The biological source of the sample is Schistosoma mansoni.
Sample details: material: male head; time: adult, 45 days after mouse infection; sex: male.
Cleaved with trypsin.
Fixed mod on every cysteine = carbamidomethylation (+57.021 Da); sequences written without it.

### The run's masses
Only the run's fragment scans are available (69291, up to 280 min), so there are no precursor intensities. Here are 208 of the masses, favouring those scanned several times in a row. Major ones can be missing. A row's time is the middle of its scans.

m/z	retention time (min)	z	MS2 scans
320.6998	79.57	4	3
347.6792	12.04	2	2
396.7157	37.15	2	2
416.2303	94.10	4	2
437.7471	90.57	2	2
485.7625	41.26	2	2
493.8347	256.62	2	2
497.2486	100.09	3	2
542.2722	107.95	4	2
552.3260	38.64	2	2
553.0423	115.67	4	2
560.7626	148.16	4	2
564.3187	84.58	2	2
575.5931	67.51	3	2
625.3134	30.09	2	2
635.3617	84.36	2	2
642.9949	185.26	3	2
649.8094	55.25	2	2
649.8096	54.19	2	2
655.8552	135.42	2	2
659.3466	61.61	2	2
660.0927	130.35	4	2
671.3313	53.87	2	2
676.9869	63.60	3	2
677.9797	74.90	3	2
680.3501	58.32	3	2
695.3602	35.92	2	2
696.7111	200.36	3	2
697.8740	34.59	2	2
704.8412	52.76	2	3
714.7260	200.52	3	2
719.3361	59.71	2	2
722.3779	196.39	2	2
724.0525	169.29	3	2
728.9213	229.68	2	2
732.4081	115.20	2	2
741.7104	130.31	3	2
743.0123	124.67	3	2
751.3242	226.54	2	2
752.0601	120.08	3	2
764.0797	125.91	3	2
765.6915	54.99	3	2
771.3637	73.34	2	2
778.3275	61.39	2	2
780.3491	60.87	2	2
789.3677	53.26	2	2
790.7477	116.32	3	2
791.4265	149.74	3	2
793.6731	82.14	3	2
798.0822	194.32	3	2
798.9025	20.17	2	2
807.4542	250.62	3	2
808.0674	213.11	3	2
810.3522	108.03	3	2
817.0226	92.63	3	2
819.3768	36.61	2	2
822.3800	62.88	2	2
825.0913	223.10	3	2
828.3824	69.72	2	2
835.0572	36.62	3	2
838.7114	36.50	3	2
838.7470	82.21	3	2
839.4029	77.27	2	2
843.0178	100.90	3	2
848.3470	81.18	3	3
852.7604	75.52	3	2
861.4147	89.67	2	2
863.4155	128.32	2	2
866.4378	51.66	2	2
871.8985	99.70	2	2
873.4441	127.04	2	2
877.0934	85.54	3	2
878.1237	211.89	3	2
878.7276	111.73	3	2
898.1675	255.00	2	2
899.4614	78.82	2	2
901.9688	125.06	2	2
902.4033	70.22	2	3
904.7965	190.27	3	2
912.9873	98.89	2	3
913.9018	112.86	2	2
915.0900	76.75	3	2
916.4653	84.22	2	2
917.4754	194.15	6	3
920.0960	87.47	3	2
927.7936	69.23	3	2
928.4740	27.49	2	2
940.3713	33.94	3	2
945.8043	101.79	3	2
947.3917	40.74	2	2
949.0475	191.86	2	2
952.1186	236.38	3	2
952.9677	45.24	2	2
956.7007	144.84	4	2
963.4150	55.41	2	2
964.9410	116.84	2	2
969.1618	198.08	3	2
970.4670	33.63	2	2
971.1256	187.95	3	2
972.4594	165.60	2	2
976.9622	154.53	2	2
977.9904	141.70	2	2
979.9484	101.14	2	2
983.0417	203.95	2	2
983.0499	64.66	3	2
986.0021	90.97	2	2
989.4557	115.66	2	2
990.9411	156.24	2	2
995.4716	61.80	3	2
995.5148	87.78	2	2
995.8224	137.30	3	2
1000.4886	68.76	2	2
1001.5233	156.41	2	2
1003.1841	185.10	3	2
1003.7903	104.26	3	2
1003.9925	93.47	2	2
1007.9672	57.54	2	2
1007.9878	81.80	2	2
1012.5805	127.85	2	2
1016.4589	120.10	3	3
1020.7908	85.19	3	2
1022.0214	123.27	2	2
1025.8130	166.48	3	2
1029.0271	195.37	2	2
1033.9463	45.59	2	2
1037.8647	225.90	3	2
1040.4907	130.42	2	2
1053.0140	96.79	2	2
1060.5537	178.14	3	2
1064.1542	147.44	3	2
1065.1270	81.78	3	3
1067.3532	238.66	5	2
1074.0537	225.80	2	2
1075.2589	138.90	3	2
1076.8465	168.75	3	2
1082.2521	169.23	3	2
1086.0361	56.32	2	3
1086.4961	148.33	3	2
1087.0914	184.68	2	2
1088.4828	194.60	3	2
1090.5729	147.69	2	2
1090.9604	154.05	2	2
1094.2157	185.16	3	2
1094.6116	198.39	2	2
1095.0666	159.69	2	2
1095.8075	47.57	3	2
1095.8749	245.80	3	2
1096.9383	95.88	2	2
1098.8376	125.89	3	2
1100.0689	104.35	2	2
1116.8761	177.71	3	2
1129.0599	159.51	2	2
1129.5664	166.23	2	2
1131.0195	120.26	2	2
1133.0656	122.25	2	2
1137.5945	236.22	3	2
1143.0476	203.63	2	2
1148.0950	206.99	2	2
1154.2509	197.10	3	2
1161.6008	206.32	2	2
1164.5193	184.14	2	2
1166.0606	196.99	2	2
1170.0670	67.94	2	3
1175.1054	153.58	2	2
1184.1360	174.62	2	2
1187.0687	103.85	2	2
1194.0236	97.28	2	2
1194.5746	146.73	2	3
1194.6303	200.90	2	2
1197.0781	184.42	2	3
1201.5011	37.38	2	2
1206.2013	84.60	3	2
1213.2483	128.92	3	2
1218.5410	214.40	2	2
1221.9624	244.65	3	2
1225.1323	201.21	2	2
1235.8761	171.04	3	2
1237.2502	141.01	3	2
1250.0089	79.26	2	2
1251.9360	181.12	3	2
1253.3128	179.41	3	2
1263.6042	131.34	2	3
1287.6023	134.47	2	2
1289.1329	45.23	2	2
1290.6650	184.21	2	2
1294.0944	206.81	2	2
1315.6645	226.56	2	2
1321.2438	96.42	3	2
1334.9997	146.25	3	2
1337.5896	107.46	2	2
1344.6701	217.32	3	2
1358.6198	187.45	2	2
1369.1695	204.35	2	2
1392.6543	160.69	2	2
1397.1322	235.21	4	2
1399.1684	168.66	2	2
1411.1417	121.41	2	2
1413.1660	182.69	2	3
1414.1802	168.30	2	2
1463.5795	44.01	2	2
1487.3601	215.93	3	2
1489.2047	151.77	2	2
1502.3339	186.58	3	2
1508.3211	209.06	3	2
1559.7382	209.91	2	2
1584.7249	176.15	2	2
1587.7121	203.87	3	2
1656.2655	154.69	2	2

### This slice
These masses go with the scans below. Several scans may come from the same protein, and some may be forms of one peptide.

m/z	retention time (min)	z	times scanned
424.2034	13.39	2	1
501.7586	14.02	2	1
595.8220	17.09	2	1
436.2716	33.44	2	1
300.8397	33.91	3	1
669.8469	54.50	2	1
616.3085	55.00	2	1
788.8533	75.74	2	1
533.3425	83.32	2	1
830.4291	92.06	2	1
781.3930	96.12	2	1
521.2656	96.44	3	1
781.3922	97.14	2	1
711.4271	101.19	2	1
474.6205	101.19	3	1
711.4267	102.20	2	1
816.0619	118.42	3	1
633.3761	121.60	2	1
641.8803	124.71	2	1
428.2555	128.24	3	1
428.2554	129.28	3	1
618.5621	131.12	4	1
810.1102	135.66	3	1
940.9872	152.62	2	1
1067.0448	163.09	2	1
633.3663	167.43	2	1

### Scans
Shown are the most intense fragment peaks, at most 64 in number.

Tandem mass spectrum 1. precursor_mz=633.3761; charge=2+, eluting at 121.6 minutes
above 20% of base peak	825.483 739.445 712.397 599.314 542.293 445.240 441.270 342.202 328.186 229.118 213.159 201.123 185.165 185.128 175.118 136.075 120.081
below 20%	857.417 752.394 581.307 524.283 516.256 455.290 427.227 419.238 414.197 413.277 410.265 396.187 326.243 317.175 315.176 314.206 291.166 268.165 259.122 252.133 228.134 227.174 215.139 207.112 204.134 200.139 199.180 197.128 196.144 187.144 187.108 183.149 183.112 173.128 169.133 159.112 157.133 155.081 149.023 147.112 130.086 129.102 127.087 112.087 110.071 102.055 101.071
Ion assignments: y7 599.314; y6 542.293; b3 342.202; b2 229.118; int DLV 328.186; y5 445.240; y8 712.397; int LV 213.159; b4 441.270; y9 825.483; a2 201.123; int LV-28 185.165; y1-18 129.102; int GP-28 127.087; int GP 155.081; int LI-28 199.180; y7-18 581.307; y6-18 524.283; y1 147.112; a4 413.277; int LI 227.174; y3 291.166; int PPGSG 396.187; y1-17 130.086; int LVL 326.243; a3 314.206; int GPP 252.133; y2 204.134; y5-18 427.227; y2-17 187.108; int IGP 268.165
Interpretation: IDLVLIGPPGSGK
Posterior probability: 99%
Source protein: Adenylate kinase 2 (Smp_061940, A0A3Q0KGQ7)

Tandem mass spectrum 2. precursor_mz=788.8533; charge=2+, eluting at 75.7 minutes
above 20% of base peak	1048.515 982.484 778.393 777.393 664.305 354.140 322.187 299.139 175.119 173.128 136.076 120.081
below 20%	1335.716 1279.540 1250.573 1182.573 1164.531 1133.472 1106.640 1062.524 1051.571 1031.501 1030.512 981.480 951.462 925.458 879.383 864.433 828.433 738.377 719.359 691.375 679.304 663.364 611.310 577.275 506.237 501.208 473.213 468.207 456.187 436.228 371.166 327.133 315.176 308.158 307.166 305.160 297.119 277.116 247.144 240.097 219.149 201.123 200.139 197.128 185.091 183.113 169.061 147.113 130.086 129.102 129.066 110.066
Ion assignments: y9 1048.515; imm(Y) 136.076; a2 299.139; y2 322.187; imm(F) 120.081; y1 175.119; y6 777.393; y11 1250.573; y8 951.462; y7 864.433; b2 327.133; y3 436.228; y2-17 305.160; int PS 185.091; y9-18 1030.512
Interpretation: YYSDPSSNNLNFR
Posterior probability: 99%
Source protein: Acetyltransferase-related (G4VTW0)

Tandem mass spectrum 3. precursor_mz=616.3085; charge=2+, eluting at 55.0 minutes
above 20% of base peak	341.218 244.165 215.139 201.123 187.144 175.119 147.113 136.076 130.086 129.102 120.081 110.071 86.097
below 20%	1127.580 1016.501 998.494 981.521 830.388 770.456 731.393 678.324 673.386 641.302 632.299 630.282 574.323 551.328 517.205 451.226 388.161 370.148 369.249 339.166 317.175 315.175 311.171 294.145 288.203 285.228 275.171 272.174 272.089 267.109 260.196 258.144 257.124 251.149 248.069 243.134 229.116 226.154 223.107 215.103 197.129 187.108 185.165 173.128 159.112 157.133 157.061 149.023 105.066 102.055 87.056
Ion assignments: imm(L/I) 86.097; imm(H) 110.071; y1-18 129.102; imm(Y) 136.076; y1 147.113; y3 341.218; imm(F) 120.081; y2 244.165; y1-17 130.086; int EL-28 215.139; a2 223.107; imm(E) 102.055; imm(N) 87.056; y2-18 226.154; int HE 267.109; b4 517.205; b3 388.161; b3-18 370.148; b5 630.282; int EL 243.134; y8 981.521
Interpretation: SYHELFNPPK
Posterior probability: 99%
Source protein: Adenylate kinase 2 (Smp_061940, A0A3Q0KGQ7)

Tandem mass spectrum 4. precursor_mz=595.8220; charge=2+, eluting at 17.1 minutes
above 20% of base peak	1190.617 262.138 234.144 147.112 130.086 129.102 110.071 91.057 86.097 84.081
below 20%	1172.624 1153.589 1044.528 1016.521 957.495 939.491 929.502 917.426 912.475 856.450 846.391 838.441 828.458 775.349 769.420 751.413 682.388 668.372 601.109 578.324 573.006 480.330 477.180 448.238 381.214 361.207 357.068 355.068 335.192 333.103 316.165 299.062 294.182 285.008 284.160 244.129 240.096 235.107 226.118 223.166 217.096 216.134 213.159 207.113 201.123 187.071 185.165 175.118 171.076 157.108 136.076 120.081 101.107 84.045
Ion assignments: y1-18 129.102; imm(K-17) 84.081; y1 147.112; y1-17 130.086; imm(L/I) 86.097; y2 234.144; a9 929.502; b8 856.450; y2-18 216.134; b7 769.420; b8-18 838.441; b9 957.495; b7-18 751.413; y3 335.192; y10-18 1016.521; b5-17 578.324; b9-18 939.491; a8 828.458; imm(K) 101.107; b6 682.388; b4 480.330; b10 1044.528
Interpretation: RPLIDSSSTSK
Posterior probability: 99%
Source protein: Acetyltransferase-related (G4VTW0)

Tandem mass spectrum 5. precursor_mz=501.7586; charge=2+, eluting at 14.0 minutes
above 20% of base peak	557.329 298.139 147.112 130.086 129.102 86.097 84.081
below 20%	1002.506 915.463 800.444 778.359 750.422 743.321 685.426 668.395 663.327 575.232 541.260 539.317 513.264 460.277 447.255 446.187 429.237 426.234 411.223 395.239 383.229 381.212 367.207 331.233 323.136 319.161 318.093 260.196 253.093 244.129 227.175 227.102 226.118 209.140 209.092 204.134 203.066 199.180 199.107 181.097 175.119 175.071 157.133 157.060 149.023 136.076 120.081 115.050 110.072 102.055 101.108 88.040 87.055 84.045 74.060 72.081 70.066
Ion assignments: y1-18 129.102; imm(L/I) 86.097; imm(K-17) 84.081; y5 557.329; y1-17 130.086; y1 147.112; int PEA 298.139; int PE 227.102; b2 203.066; int DK 244.129; int PEAL 411.223; imm(P) 70.066; y3 331.233; a2 175.071; y7 800.444; y2 260.196; y6 685.426; p 1002.506; b7 743.321; int PE-18 209.092; y5-18 539.317; int PE-28 199.107; y4 460.277; b3 318.093; imm(K) 101.108; int KPEA 426.234; imm(E-18) 84.045; b4 446.187; imm(D) 88.040; y6-17 668.395; imm(E) 102.055
Interpretation: SDDKPEALK
Posterior probability: 99%
Source protein: Adenylate kinase 2 (Smp_061940, A0A3Q0KGQ7)

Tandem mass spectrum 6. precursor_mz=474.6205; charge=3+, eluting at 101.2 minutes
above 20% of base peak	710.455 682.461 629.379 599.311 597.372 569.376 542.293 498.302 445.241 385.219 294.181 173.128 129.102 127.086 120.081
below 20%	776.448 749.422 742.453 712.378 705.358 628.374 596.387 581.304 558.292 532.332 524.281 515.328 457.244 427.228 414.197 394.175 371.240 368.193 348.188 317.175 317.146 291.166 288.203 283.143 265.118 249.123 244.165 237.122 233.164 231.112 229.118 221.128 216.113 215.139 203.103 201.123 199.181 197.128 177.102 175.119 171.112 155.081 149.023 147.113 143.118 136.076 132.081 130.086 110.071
Compared with scan 1, the neutral mass is about 156.10 Da heavier. The peaks in common include scan 1's y1, y3, y5, y6 and y7. Moved by the same mass: scan 1's b2 to 385.219 (b3 here), b3 to 498.302 (b4 here), b4 to 597.372 (b5 here).
Ion assignments: b5 597.372; b4 498.302; b6 710.455; y6 542.293; b3 385.219; y7 599.311; y5 445.241; a6 682.461; y1-18 129.102; a5 569.376; b2-17^2 127.086; y1 147.113; int GP 155.081; int ID-28 201.123; y1-17 130.086; int IG-28 143.118; y5-18 427.228; int IG 171.112; y4 348.188; y3 291.166; y6-18 524.281; b3-17 368.193; y7-18 581.304; int ID 229.118
Interpretation: RIDLVLIGPPGSGK
Posterior probability: 99%
Source protein: Adenylate kinase 2 (Smp_061940, A0A3Q0KGQ7)

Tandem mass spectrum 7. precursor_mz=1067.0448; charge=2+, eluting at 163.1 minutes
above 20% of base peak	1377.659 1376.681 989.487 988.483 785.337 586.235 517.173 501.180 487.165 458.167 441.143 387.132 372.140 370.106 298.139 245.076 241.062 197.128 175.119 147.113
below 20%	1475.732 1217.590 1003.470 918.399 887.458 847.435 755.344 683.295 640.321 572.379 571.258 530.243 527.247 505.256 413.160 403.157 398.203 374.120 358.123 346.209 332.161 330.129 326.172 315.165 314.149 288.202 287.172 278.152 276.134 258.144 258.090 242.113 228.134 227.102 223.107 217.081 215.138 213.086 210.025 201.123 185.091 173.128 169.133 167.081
Ion assignments: y12 1376.681; y1 147.113; b2-18 197.128; y3 346.209; b6-18 527.247; b2 215.138; b3-18 326.172; y2-17 258.144; b7-18 640.321; y5 572.379; y13 1475.732; y7 847.435
Interpretation: ITESGGLVSDDIVCDLIAQK
Posterior probability: 90%
Source protein: Adenylate kinase 2 (Smp_061940, A0A3Q0KGQ7)

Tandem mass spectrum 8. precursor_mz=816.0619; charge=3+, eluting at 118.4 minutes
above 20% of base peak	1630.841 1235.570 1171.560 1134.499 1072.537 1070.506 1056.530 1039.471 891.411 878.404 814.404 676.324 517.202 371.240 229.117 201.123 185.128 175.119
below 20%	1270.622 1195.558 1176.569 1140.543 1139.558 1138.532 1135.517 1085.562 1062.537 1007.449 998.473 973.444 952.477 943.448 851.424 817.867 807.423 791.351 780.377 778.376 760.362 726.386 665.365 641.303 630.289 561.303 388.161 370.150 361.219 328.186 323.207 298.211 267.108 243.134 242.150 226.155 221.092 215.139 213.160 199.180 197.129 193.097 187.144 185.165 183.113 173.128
Against scan 3, this peptide measures about 1214.56 Da heavier. Recurring here: that scan's b3, b4 and b5.
Ion assignments: b19-17^2 1070.506; y1 175.119; y20-17^2 1171.560; b7 891.411; y10 1134.499; b4 517.202; y6 676.324; b3 388.161; int PPK 323.207; y5 561.303; b16^2 943.448; b5 630.289; y7 791.351; b3-18 370.150
Interpretation: SYHELFNPPKVPM[Oxidation]VDDITGDR
Posterior probability: 90%
Source protein: Adenylate kinase 2 (Smp_061940, A0A3Q0KGQ7)

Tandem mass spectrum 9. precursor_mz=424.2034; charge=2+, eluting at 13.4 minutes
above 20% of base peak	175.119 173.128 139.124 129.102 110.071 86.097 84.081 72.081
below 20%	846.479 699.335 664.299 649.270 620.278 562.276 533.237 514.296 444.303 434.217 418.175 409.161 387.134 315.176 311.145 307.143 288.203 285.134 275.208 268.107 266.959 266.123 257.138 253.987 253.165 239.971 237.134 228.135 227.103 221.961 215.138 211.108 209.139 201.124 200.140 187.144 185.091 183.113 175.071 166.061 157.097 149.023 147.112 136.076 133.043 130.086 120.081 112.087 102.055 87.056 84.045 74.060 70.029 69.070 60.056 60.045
Ion assignments: imm(L/I) 86.097; imm(K-17) 84.081; y1-18 129.102; y2 307.143; y1 147.112; y1-17 130.086; imm(E-18) 84.045; y4 533.237; imm(E) 102.055; imm(N) 87.056; b2 228.135; b2-17 211.108; imm(S) 60.045; y3-18 418.175; imm(C(cam)) 133.043; a2 200.140; int PEC 387.134
Interpretation: INSPECK
Posterior probability: 95%
Source protein: Adenylate kinase 2 (Smp_061940, A0A3Q0KGQ7)

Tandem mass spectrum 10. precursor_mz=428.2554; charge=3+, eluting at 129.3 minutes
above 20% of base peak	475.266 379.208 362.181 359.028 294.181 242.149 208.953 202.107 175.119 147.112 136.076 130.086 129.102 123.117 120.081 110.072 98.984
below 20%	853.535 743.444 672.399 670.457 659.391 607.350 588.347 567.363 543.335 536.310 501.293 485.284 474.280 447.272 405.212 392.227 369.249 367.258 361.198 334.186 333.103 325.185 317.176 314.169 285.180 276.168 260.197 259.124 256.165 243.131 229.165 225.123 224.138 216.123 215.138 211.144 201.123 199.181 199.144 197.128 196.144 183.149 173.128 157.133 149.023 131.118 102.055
Ion assignments: imm(F) 120.081; y1-18 129.102; imm(H) 110.072; b3-17 362.181; y2 294.181; y1 147.112; b4-17 475.266; y1-17 130.086; b2 242.149; b3 379.208; y3-18 405.212; b3-18 361.198; int LLAA 369.249; b5-17 588.347; y4 536.310; b6-17 659.391; imm(E) 102.055; int LAA 256.165; b2-18 224.138; y5 607.350; b4-18 474.280; b2-17 225.123; int ALE 314.169; y2-18 276.168
Interpretation: QIHLLAALEFK
Posterior probability: 99%
Source protein: Adenylate kinase 2 (Smp_061940, A0A3Q0KGQ7)

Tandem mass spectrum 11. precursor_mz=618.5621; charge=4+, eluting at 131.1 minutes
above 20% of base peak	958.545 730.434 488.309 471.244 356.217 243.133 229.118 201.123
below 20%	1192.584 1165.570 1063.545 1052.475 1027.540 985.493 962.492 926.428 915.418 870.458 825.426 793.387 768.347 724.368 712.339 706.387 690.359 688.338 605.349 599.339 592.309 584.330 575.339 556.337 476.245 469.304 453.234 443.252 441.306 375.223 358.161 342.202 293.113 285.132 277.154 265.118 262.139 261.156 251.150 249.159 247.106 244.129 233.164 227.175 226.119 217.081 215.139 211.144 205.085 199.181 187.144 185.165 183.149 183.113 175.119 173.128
Ion assignments: a2 249.159; y7 915.418; y8 1052.475; y4 476.245; y6 768.347; y2 261.156; y2-17 244.129; b7 926.428; b2 277.154; y9 1165.570
Interpretation: LYEYDKNVAPILHFYESQNK
Posterior probability: 90%
Source protein: Adenylate kinase 2 (Smp_061940, A0A3Q0KGQ7)

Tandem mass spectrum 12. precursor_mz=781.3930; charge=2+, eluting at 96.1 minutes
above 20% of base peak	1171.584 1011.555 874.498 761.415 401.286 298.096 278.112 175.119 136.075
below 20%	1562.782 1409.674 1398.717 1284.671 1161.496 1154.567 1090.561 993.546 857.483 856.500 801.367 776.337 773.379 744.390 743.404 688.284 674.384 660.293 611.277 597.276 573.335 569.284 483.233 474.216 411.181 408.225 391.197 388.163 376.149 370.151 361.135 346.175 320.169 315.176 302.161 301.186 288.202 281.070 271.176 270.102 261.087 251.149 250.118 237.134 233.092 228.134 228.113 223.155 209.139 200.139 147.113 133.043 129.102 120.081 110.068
Ion assignments: y7 761.415; y8 874.498; b2 278.112; y9 1011.555; y10 1171.584; y3 401.286; imm(Y) 136.075; y1 175.119; int CH 298.096; y6 674.384; int ICH 411.181; b3 391.197; b2-17 261.087; y10-17 1154.567; y5 573.335; a5 660.293; b5 688.284; y11 1284.671; int HL 251.149; int HL-28 223.155; a2 250.118; y2-17 271.176; b6 801.367; y9-18 993.546; int NI-28 200.139; b10 1161.496; y2 288.202; int CH-28 270.102; a6 773.379; int STGD 361.135; y12 1398.717; imm(C(cam)) 133.043; y7-18 743.404; y7-17 744.390; int NI 228.134; int NIC 388.163
Interpretation: YNICHLSTGDILR
Posterior probability: 99%
Source protein: Adenylate kinase 2 (Smp_061940, A0A3Q0KGQ7)

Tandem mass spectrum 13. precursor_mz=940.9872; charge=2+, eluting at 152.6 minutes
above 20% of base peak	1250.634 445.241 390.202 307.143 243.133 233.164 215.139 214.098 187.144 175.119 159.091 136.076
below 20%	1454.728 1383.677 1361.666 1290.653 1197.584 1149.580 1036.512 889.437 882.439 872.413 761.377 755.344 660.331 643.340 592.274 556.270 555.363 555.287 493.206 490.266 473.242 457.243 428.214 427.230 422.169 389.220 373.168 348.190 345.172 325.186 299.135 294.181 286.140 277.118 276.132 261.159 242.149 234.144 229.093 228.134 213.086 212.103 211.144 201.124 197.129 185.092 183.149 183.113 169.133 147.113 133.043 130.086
Ion assignments: y4 445.241; b2 243.133; b3 390.202; a2 215.139; y11 1250.634; int FI-28 233.164; y7 761.377; y9 1036.512; y10 1149.580; int PN 212.103; y1 147.113; y2 234.144; y5-17 556.270; y4-17 428.214; int PNS 299.135; y6 660.331; int IQ 242.149; y8-17 872.413; y1-17 130.086; y3 348.190; int FIQT 490.266; int FQ 276.132; y12-17 1361.666; int EF 277.118; y8 889.437; int FIQ 389.220; y5-18 555.287; int FI 261.159; y4-18 427.230
Interpretation: LEFIQTLFQTSQPNSK
Posterior probability: 99%
Source protein: Acetyltransferase-related (G4VTW0)

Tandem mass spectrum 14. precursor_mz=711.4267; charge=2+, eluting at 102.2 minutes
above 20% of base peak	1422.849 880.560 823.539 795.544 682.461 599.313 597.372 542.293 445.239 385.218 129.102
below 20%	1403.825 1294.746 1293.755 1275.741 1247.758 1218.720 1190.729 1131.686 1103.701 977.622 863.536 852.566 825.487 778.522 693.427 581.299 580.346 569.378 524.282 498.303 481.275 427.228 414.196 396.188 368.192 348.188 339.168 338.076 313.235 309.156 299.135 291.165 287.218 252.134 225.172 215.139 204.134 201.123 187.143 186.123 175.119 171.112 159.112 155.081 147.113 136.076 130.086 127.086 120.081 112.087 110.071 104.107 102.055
Same neutral mass as scan 6, at another charge. The peaks in common include scan 6's b4, b5, y1, y3, y4, y5, y6 and y7.
Ion assignments: b8 880.560; y6 542.293; y7 599.313; b7 823.539; b3 385.218; b5 597.372; y5 445.239; a7 795.544; y1-18 129.102; y2 204.134; y1 147.113; b4 498.303; y3 291.165; y6-18 524.282; a8 852.566; b6-17 693.427; a12 1190.729; int GP 155.081; int GP-28 127.086; y1-17 130.086; y5-18 427.228; b11 1131.686; a5 569.378; y7-18 581.299; int GPP 252.134; b3-17 368.192; y9 825.487; b13 1275.741; int PPGSG 396.188; b12 1218.720; y2-18 186.123; b5-17 580.346; b8-17 863.536; int PPGS 339.168; y4 348.188; int GPPG 309.156; int PGSG 299.135; b4-17 481.275; imm(R-17) 112.087; int IG 171.112; b9 977.622
Interpretation: RIDLVLIGPPGSGK
Posterior probability: 99%
Source protein: Adenylate kinase 2 (Smp_061940, A0A3Q0KGQ7)

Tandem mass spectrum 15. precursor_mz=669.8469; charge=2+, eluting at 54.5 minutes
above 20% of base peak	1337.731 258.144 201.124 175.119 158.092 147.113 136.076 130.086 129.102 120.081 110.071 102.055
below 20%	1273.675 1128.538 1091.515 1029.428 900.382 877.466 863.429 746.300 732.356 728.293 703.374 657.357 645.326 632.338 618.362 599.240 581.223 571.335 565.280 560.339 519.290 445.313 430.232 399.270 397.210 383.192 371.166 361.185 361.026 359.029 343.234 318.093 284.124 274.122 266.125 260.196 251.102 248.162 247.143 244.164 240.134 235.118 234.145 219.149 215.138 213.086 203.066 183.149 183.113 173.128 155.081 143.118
Ion assignments: y1-18 129.102; imm(H) 110.071; imm(Y) 136.076; imm(F) 120.081; y1 147.113; y1-17 130.086; y2 248.162; b9 1091.515; y9 1128.538; a2 183.149; y7 863.429; y5 645.326
Interpretation: LPHQAFYYATK
Posterior probability: 99%
Source protein: Acetyltransferase-related (G4VTW0)

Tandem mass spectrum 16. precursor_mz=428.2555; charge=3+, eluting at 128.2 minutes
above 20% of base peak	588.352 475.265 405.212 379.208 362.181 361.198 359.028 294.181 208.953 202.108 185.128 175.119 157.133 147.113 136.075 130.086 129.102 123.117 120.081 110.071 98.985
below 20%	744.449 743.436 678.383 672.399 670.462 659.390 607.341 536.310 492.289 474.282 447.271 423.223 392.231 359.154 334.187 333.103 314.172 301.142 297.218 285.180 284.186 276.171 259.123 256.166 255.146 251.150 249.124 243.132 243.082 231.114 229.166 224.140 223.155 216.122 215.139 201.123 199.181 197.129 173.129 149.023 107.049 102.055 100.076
The same precursor as scan 10. Recurring here: scan 10's b3, y1, y2, y4 and y5.
Ion assignments: b3-17 362.181; imm(F) 120.081; y2 294.181; y1-18 129.102; imm(H) 110.071; y1 147.113; b4-17 475.265; y1-17 130.086; y3-18 405.212; b3-18 361.198; int LA-28 157.133; b3 379.208; int LA 185.128; b5-17 588.352; int LE 243.132; y4 536.310; b6-17 659.390; y5 607.341; int IH 251.150; imm(E) 102.055; b4-18 474.282; y6 678.383; int LAA 256.166; y3 423.223; int IH-28 223.155; b2-18 224.140; b4 492.289; int ALE 314.172; y2-18 276.171; int LE-28 215.139
Interpretation: QIHLLAALEFK
Posterior probability: 99%
Source protein: Adenylate kinase 2 (Smp_061940, A0A3Q0KGQ7)

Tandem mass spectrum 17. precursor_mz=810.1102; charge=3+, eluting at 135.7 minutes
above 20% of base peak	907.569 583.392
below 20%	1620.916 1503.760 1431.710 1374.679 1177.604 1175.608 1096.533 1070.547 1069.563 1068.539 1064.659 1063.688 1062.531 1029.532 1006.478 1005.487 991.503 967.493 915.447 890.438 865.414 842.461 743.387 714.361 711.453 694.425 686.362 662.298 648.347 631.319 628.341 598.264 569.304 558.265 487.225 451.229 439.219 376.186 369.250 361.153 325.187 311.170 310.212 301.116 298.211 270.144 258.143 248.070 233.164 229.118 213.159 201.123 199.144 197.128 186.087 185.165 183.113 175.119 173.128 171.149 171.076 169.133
Ion assignments: y8 907.569; y5 583.392; b2 248.070; y1 175.119; y6 711.453; int VP 197.128; int PVQ 325.187; int VP-28 169.133; y16 1620.916; int VI-28 185.165; int NA 186.087; b3 361.153; int VI 213.159; b21-17^2 1069.563; int PGAFNA 558.265; b6-18 662.298; y6-17 694.425; int PVI 310.212
Interpretation: SCIATFKPGAFNAGVPVQPVIVR
Posterior probability: 90%
Source protein: Acetyltransferase-related (G4VTW0)

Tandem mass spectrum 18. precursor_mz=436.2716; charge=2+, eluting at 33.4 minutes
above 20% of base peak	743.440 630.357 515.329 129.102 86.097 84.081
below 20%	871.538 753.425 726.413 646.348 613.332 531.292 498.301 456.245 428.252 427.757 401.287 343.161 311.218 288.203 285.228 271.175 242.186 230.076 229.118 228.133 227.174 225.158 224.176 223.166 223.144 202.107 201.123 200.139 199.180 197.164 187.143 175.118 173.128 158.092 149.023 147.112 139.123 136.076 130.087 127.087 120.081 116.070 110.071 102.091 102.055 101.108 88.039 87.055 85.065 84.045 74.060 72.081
Ion assignments: imm(K-17) 84.081; imm(L/I) 86.097; y5 630.357; y6 743.440; y4 515.329; y1 175.118; int LDN 343.161; a1 101.108; y2-17 271.175; y1-17 158.092; y2 288.203; y4-17 498.301; b2-18 224.176; y3 401.287; y5-17 613.332; p 871.538; imm(N) 87.055; imm(D) 88.039; b2 242.186; b2-17 225.158; int LDNL 456.245; p-17^2 427.757; y6-17 726.413
Interpretation: KLDNLLR
Posterior probability: 99%
Source protein: Adenylate kinase 2 (Smp_061940, A0A3Q0KGQ7)

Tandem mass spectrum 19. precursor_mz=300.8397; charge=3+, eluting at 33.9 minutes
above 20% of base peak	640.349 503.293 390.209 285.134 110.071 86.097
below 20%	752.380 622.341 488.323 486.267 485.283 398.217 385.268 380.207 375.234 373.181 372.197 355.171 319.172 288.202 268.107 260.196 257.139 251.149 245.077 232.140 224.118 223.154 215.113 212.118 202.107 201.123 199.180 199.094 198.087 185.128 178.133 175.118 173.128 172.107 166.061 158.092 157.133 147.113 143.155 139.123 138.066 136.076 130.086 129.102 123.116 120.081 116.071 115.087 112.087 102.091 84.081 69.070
Ion assignments: imm(L/I) 86.097; y5 503.293; imm(H) 110.071; y4 390.209; int FH 285.134; y6 640.349; y1 175.118; int FH-28 257.139; imm(F) 120.081; y3 319.172; int HL-28 223.154; y1-17 158.092; b3 398.217; int HL 251.149; y2-17 215.113; imm(R-17) 112.087; y2 232.140; b3-18 380.207; y4-17 373.181; y5-17 486.267; int LA 185.128; int LA-28 157.133; y5-18 485.283; y6-18 622.341; y4-18 372.197
Interpretation: LFHLASGR
Posterior probability: 99%
Source protein: Adenylate kinase 2 (Smp_061940, A0A3Q0KGQ7)

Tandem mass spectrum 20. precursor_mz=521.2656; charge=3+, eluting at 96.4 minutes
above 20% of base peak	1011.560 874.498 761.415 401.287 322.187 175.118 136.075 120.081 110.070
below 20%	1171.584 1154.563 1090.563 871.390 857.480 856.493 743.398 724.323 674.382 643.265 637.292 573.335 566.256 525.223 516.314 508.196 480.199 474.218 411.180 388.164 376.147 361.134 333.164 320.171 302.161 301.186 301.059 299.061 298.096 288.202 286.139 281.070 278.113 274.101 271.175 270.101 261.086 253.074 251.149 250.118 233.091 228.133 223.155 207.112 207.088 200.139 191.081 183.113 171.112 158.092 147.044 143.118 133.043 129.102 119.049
The same neutral mass as scan 12, at another charge and at about the same time. Recurring here: that scan's y2, y3, y5, y6, y7, y8, y9 and y10.
Ion assignments: imm(Y) 136.075; y7 761.415; y8 874.498; y9 1011.560; y3 401.287; imm(H) 110.070; y1 175.118; int CH 298.096; y5 573.335; y6 674.382; y10 1171.584; int ICH 411.180; b2 278.113; int NI-28 200.139; int HL 251.149; int HL-28 223.155; b2-17 261.086; y2 288.202; y4 516.314; y2-17 271.175; y10-17 1154.563; int CH-28 270.101; int NI 228.133; y1-17 158.092; imm(C(cam)) 133.043; int STGD 361.134; int NIC 388.164; y7-18 743.398; y8-18 856.493; int TGD 274.101; int NICH 525.223; a2 250.118; y8-17 857.480; int GDI 286.139
Interpretation: YNICHLSTGDILR
Posterior probability: 99%
Source protein: Adenylate kinase 2 (Smp_061940, A0A3Q0KGQ7)

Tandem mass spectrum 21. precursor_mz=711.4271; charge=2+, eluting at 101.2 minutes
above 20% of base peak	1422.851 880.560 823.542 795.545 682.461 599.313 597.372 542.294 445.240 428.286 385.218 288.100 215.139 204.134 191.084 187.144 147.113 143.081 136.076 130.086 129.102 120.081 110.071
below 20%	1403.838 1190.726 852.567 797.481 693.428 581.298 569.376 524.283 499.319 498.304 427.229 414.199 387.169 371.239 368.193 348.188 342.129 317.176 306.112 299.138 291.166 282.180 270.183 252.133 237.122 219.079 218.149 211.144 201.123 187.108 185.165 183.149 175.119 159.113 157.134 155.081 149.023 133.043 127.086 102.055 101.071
The same neutral mass as scan 6, at another charge and at about the same time. Shared peaks include that scan's b4, b5, y1, y3, y4, y5, y6 and y7.
Ion assignments: b8 880.560; y7 599.313; y6 542.294; y1-18 129.102; b7 823.542; b3 385.218; y1 147.113; b5 597.372; y5 445.240; a7 795.545; y2 204.134; y1-17 130.086; y3 291.166; int GP 155.081; a8 852.567; int GP-28 127.086; y6-18 524.283; y2-17 187.108; b4 498.304; y5-18 427.229; b6-17 693.428; y7-18 581.298; a5 569.376; int GPP 252.133; b3-17 368.193; y4 348.188; int PGSG 299.138
Interpretation: RIDLVLIGPPGSGK
Posterior probability: 99%
Source protein: Adenylate kinase 2 (Smp_061940, A0A3Q0KGQ7)

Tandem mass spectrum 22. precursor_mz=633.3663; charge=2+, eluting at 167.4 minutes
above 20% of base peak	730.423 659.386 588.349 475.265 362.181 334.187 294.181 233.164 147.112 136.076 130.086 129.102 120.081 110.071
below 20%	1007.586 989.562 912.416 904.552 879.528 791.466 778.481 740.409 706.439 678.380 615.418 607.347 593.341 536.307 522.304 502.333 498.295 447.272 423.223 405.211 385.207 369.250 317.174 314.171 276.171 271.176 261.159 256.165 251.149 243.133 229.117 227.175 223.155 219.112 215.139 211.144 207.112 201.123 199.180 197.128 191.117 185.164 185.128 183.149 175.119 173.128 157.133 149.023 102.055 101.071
Relative to scan 10, the neutral mass is about 17.03 Da lighter. Shared peaks include scan 10's y1, y2, y4 and y5. Shifted by that mass: scan 10's b3 to 362.181.
Ion assignments: b3 362.181; imm(F) 120.081; imm(H) 110.071; b4 475.265; y2 294.181; y1-18 129.102; b6 659.386; y1 147.112; b5 588.349; b7 730.423; y1-17 130.086; a3 334.187; a4 447.272; y7 791.466; y3-18 405.211; int LAA 256.165; int IH 251.149; y6 678.380; imm(E) 102.055; imm(Q) 101.071; int IH-28 223.155; b2-18 207.112; int LA 185.128; y8 904.552; int LL 227.175; y5 607.347; y3 423.223; int AALE 385.207; int LE 243.133; int LE-28 215.139; int LLAA 369.250; y4 536.307; a2 197.128; int ALE 314.171; int LA-28 157.133; int LL-28 199.180; y2-18 276.171
Interpretation: [Gln->pyro-Glu]-QIHLLAALEFK
Posterior probability: 99%
Source protein: Adenylate kinase 2 (Smp_061940, A0A3Q0KGQ7)

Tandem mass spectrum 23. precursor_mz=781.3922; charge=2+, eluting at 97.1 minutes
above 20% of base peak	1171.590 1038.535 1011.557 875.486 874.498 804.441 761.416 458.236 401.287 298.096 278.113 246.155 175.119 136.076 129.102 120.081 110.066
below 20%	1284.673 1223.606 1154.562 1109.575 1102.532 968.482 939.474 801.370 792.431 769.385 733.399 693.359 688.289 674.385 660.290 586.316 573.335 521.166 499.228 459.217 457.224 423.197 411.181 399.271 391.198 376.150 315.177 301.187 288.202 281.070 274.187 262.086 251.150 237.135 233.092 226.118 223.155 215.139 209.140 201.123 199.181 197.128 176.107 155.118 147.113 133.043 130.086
The same precursor as scan 12. Recurring here: scan 12's y3, y5, y6, y7, y8, y9, y10 and y11.
Ion assignments: y7 761.416; y9 1011.557; b2 278.113; y10 1171.590; y8 874.498; imm(Y) 136.076; y1 175.119; y3 401.287; int CH 298.096; int ICH 411.181; y6 674.385; b3 391.198; y11 1284.673; a5 660.290; y2 288.202; int LS 201.123; int HL 251.150; b5 688.289; int HL-28 223.155; b6 801.370; y5 573.335; y10-17 1154.562; imm(C(cam)) 133.043
Interpretation: YNICHLSTGDILR
Posterior probability: 99%
Source protein: Adenylate kinase 2 (Smp_061940, A0A3Q0KGQ7)

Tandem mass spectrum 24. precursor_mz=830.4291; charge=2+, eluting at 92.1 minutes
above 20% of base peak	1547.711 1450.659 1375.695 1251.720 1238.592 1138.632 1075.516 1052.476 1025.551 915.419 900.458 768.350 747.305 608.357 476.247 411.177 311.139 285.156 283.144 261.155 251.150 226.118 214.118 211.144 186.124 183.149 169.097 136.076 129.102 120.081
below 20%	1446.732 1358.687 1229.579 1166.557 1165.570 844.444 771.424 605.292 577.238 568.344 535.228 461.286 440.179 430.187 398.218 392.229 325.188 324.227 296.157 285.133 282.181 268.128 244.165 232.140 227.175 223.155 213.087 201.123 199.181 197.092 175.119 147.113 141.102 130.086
Against scan 11, this peptide measures about 811.38 Da lighter. The peaks in common include that scan's y2, y4, y6, y7, y8 and y9.
Ion assignments: a2 186.124; b2 214.118; y8 1052.476; y11 1375.695; y7 915.419; y1-18 129.102; y6 768.350; int PI-28 183.149; int PI 211.144; int FY-28 283.144; imm(Y) 136.076; int PILHF 608.357; b3 285.156; y4 476.247; y2 261.155; int AP 169.097; int LH 251.150; imm(F) 120.081; int FY 311.139; int LH-28 223.155; int HFYE 577.238; int FYE 440.179; y1 147.113; y9 1165.570; int PILH 461.286; int IL 227.175; int API 282.181; int LHF 398.218; int PIL 324.227; y5 605.292; int AP-28 141.102; int IL-28 199.181; int HF 285.133; y1-17 130.086; b2-17 197.092; b3-17 268.128; y12 1446.732; y11-17 1358.687
Interpretation: NVAPILHFYESQNK
Posterior probability: 99%
Source protein: Adenylate kinase 2 (Smp_061940, A0A3Q0KGQ7)

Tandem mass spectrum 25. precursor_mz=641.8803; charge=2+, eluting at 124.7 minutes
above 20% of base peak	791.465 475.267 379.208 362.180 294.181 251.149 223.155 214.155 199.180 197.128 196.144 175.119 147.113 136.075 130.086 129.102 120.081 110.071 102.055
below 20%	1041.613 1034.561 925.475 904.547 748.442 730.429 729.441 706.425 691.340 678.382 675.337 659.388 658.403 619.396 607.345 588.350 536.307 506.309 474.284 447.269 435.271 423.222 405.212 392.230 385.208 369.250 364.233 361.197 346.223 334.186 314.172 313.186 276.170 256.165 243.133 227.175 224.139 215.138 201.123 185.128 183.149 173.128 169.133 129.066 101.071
The same neutral mass as scan 16, in a different charge state, but 4 min earlier. The peaks in common include scan 16's b3, y1, y2, y3, y4, y5 and y6.
Ion assignments: imm(H) 110.071; imm(F) 120.081; y1-18 129.102; y2 294.181; y1 147.113; b3-17 362.180; int IH 251.149; y1-17 130.086; y7 791.465; b3 379.208; a2 214.155; b4-17 475.267; int IH-28 223.155; imm(E) 102.055; int LL-28 199.180; b3-18 361.197; y3-18 405.212; b6-17 659.388; b7-17 730.429; int LE 243.133; b7-18 729.441; y6 678.382; int LAA 256.165; a1 101.071; b2-18 224.139; y8 904.547; y9 1041.613; b5-17 588.350; b6-18 658.403; int LA 185.128; int LL 227.175; y5 607.345; int LE-28 215.138; int LLAA 369.250; y2-18 276.170; int AALE 385.208; y3 423.222; y4 536.307; b4-18 474.284; int ALE 314.172; int IHL 364.233; int HLLA 435.271
Interpretation: QIHLLAALEFK
Posterior probability: 99%
Source protein: Adenylate kinase 2 (Smp_061940, A0A3Q0KGQ7)

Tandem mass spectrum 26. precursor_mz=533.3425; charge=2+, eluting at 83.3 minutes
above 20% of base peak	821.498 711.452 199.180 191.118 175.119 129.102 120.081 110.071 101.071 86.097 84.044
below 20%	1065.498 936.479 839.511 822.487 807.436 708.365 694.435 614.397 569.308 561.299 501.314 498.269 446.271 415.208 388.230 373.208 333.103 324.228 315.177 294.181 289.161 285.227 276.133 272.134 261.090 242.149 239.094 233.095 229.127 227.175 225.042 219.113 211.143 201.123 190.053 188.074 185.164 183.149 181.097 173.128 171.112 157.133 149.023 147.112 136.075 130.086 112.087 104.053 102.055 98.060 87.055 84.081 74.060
Ion assignments: imm(L/I) 86.097; y6 711.452; imm(Q) 101.071; a2 199.180; y1 175.119; imm(Q-17) 84.044; y4 501.314; b2 227.175; y5 614.397; y3 388.230; int PIL 324.228; y7 839.511; y2 289.161; y2-17 272.134; y7-17 822.487; imm(R-17) 112.087; imm(N) 87.055
Interpretation: LLQPILVNR
Posterior probability: 99%
Source protein: Acetyltransferase-related (G4VTW0)

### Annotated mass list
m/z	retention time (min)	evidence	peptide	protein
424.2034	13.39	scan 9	INSPECK	Smp_061940
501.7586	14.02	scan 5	SDDKPEALK	Smp_061940
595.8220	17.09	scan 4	RPLIDSSSTSK	Acetyltransferase-related (G4VTW0)
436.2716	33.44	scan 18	KLDNLLR	Smp_061940
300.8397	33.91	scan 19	LFHLASGR	Smp_061940
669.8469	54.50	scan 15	LPHQAFYYATK	Acetyltransferase-related (G4VTW0)
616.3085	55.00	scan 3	SYHELFNPPK	Smp_061940
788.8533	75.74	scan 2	YYSDPSSNNLNFR	Acetyltransferase-related (G4VTW0)
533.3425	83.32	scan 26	LLQPILVNR	Acetyltransferase-related (G4VTW0)
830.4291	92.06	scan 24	NVAPILHFYESQNK	Smp_061940
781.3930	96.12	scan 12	YNICHLSTGDILR	Smp_061940
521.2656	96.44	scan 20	YNICHLSTGDILR	Smp_061940
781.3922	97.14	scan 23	YNICHLSTGDILR	Smp_061940
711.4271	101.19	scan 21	RIDLVLIGPPGSGK	Smp_061940
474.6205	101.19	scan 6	RIDLVLIGPPGSGK	Smp_061940
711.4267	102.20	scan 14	RIDLVLIGPPGSGK	Smp_061940
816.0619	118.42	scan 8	SYHELFNPPKVPM[Oxidation]VDDITGDR	Smp_061940
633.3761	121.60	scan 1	IDLVLIGPPGSGK	Smp_061940
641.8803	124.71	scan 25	QIHLLAALEFK	Smp_061940
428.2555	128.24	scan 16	QIHLLAALEFK	Smp_061940
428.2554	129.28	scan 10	QIHLLAALEFK	Smp_061940
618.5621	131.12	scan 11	LYEYDKNVAPILHFYESQNK	Smp_061940
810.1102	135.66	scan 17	SCIATFKPGAFNAGVPVQPVIVR	Acetyltransferase-related (G4VTW0)
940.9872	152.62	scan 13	LEFIQTLFQTSQPNSK	Acetyltransferase-related (G4VTW0)
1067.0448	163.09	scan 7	ITESGGLVSDDIVCDLIAQK	Smp_061940
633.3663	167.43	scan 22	[Gln->pyro-Glu]-QIHLLAALEFK	Smp_061940

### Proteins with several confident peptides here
- Scans 1, 3, 5, 6, 7, 8, 9, 10, 11, 12, 14, 16, 18, 19, 20, 21, 22, 23, 24 and 25: 13 peptides of Adenylate kinase 2 (Smp_061940, A0A3Q0KGQ7). These scans cover residues 19-32, 43-55, 71-97, 114-120, 123-133, 147-175, 180-188 and 191-210 of its 239 residues.
- Scans 2, 4, 13, 15, 17 and 26: 6 peptides of Acetyltransferase-related (G4VTW0). These scans cover residues 174-182, 220-242, 386-401, 412-424, 438-448 and 547-557 of its 640 residues.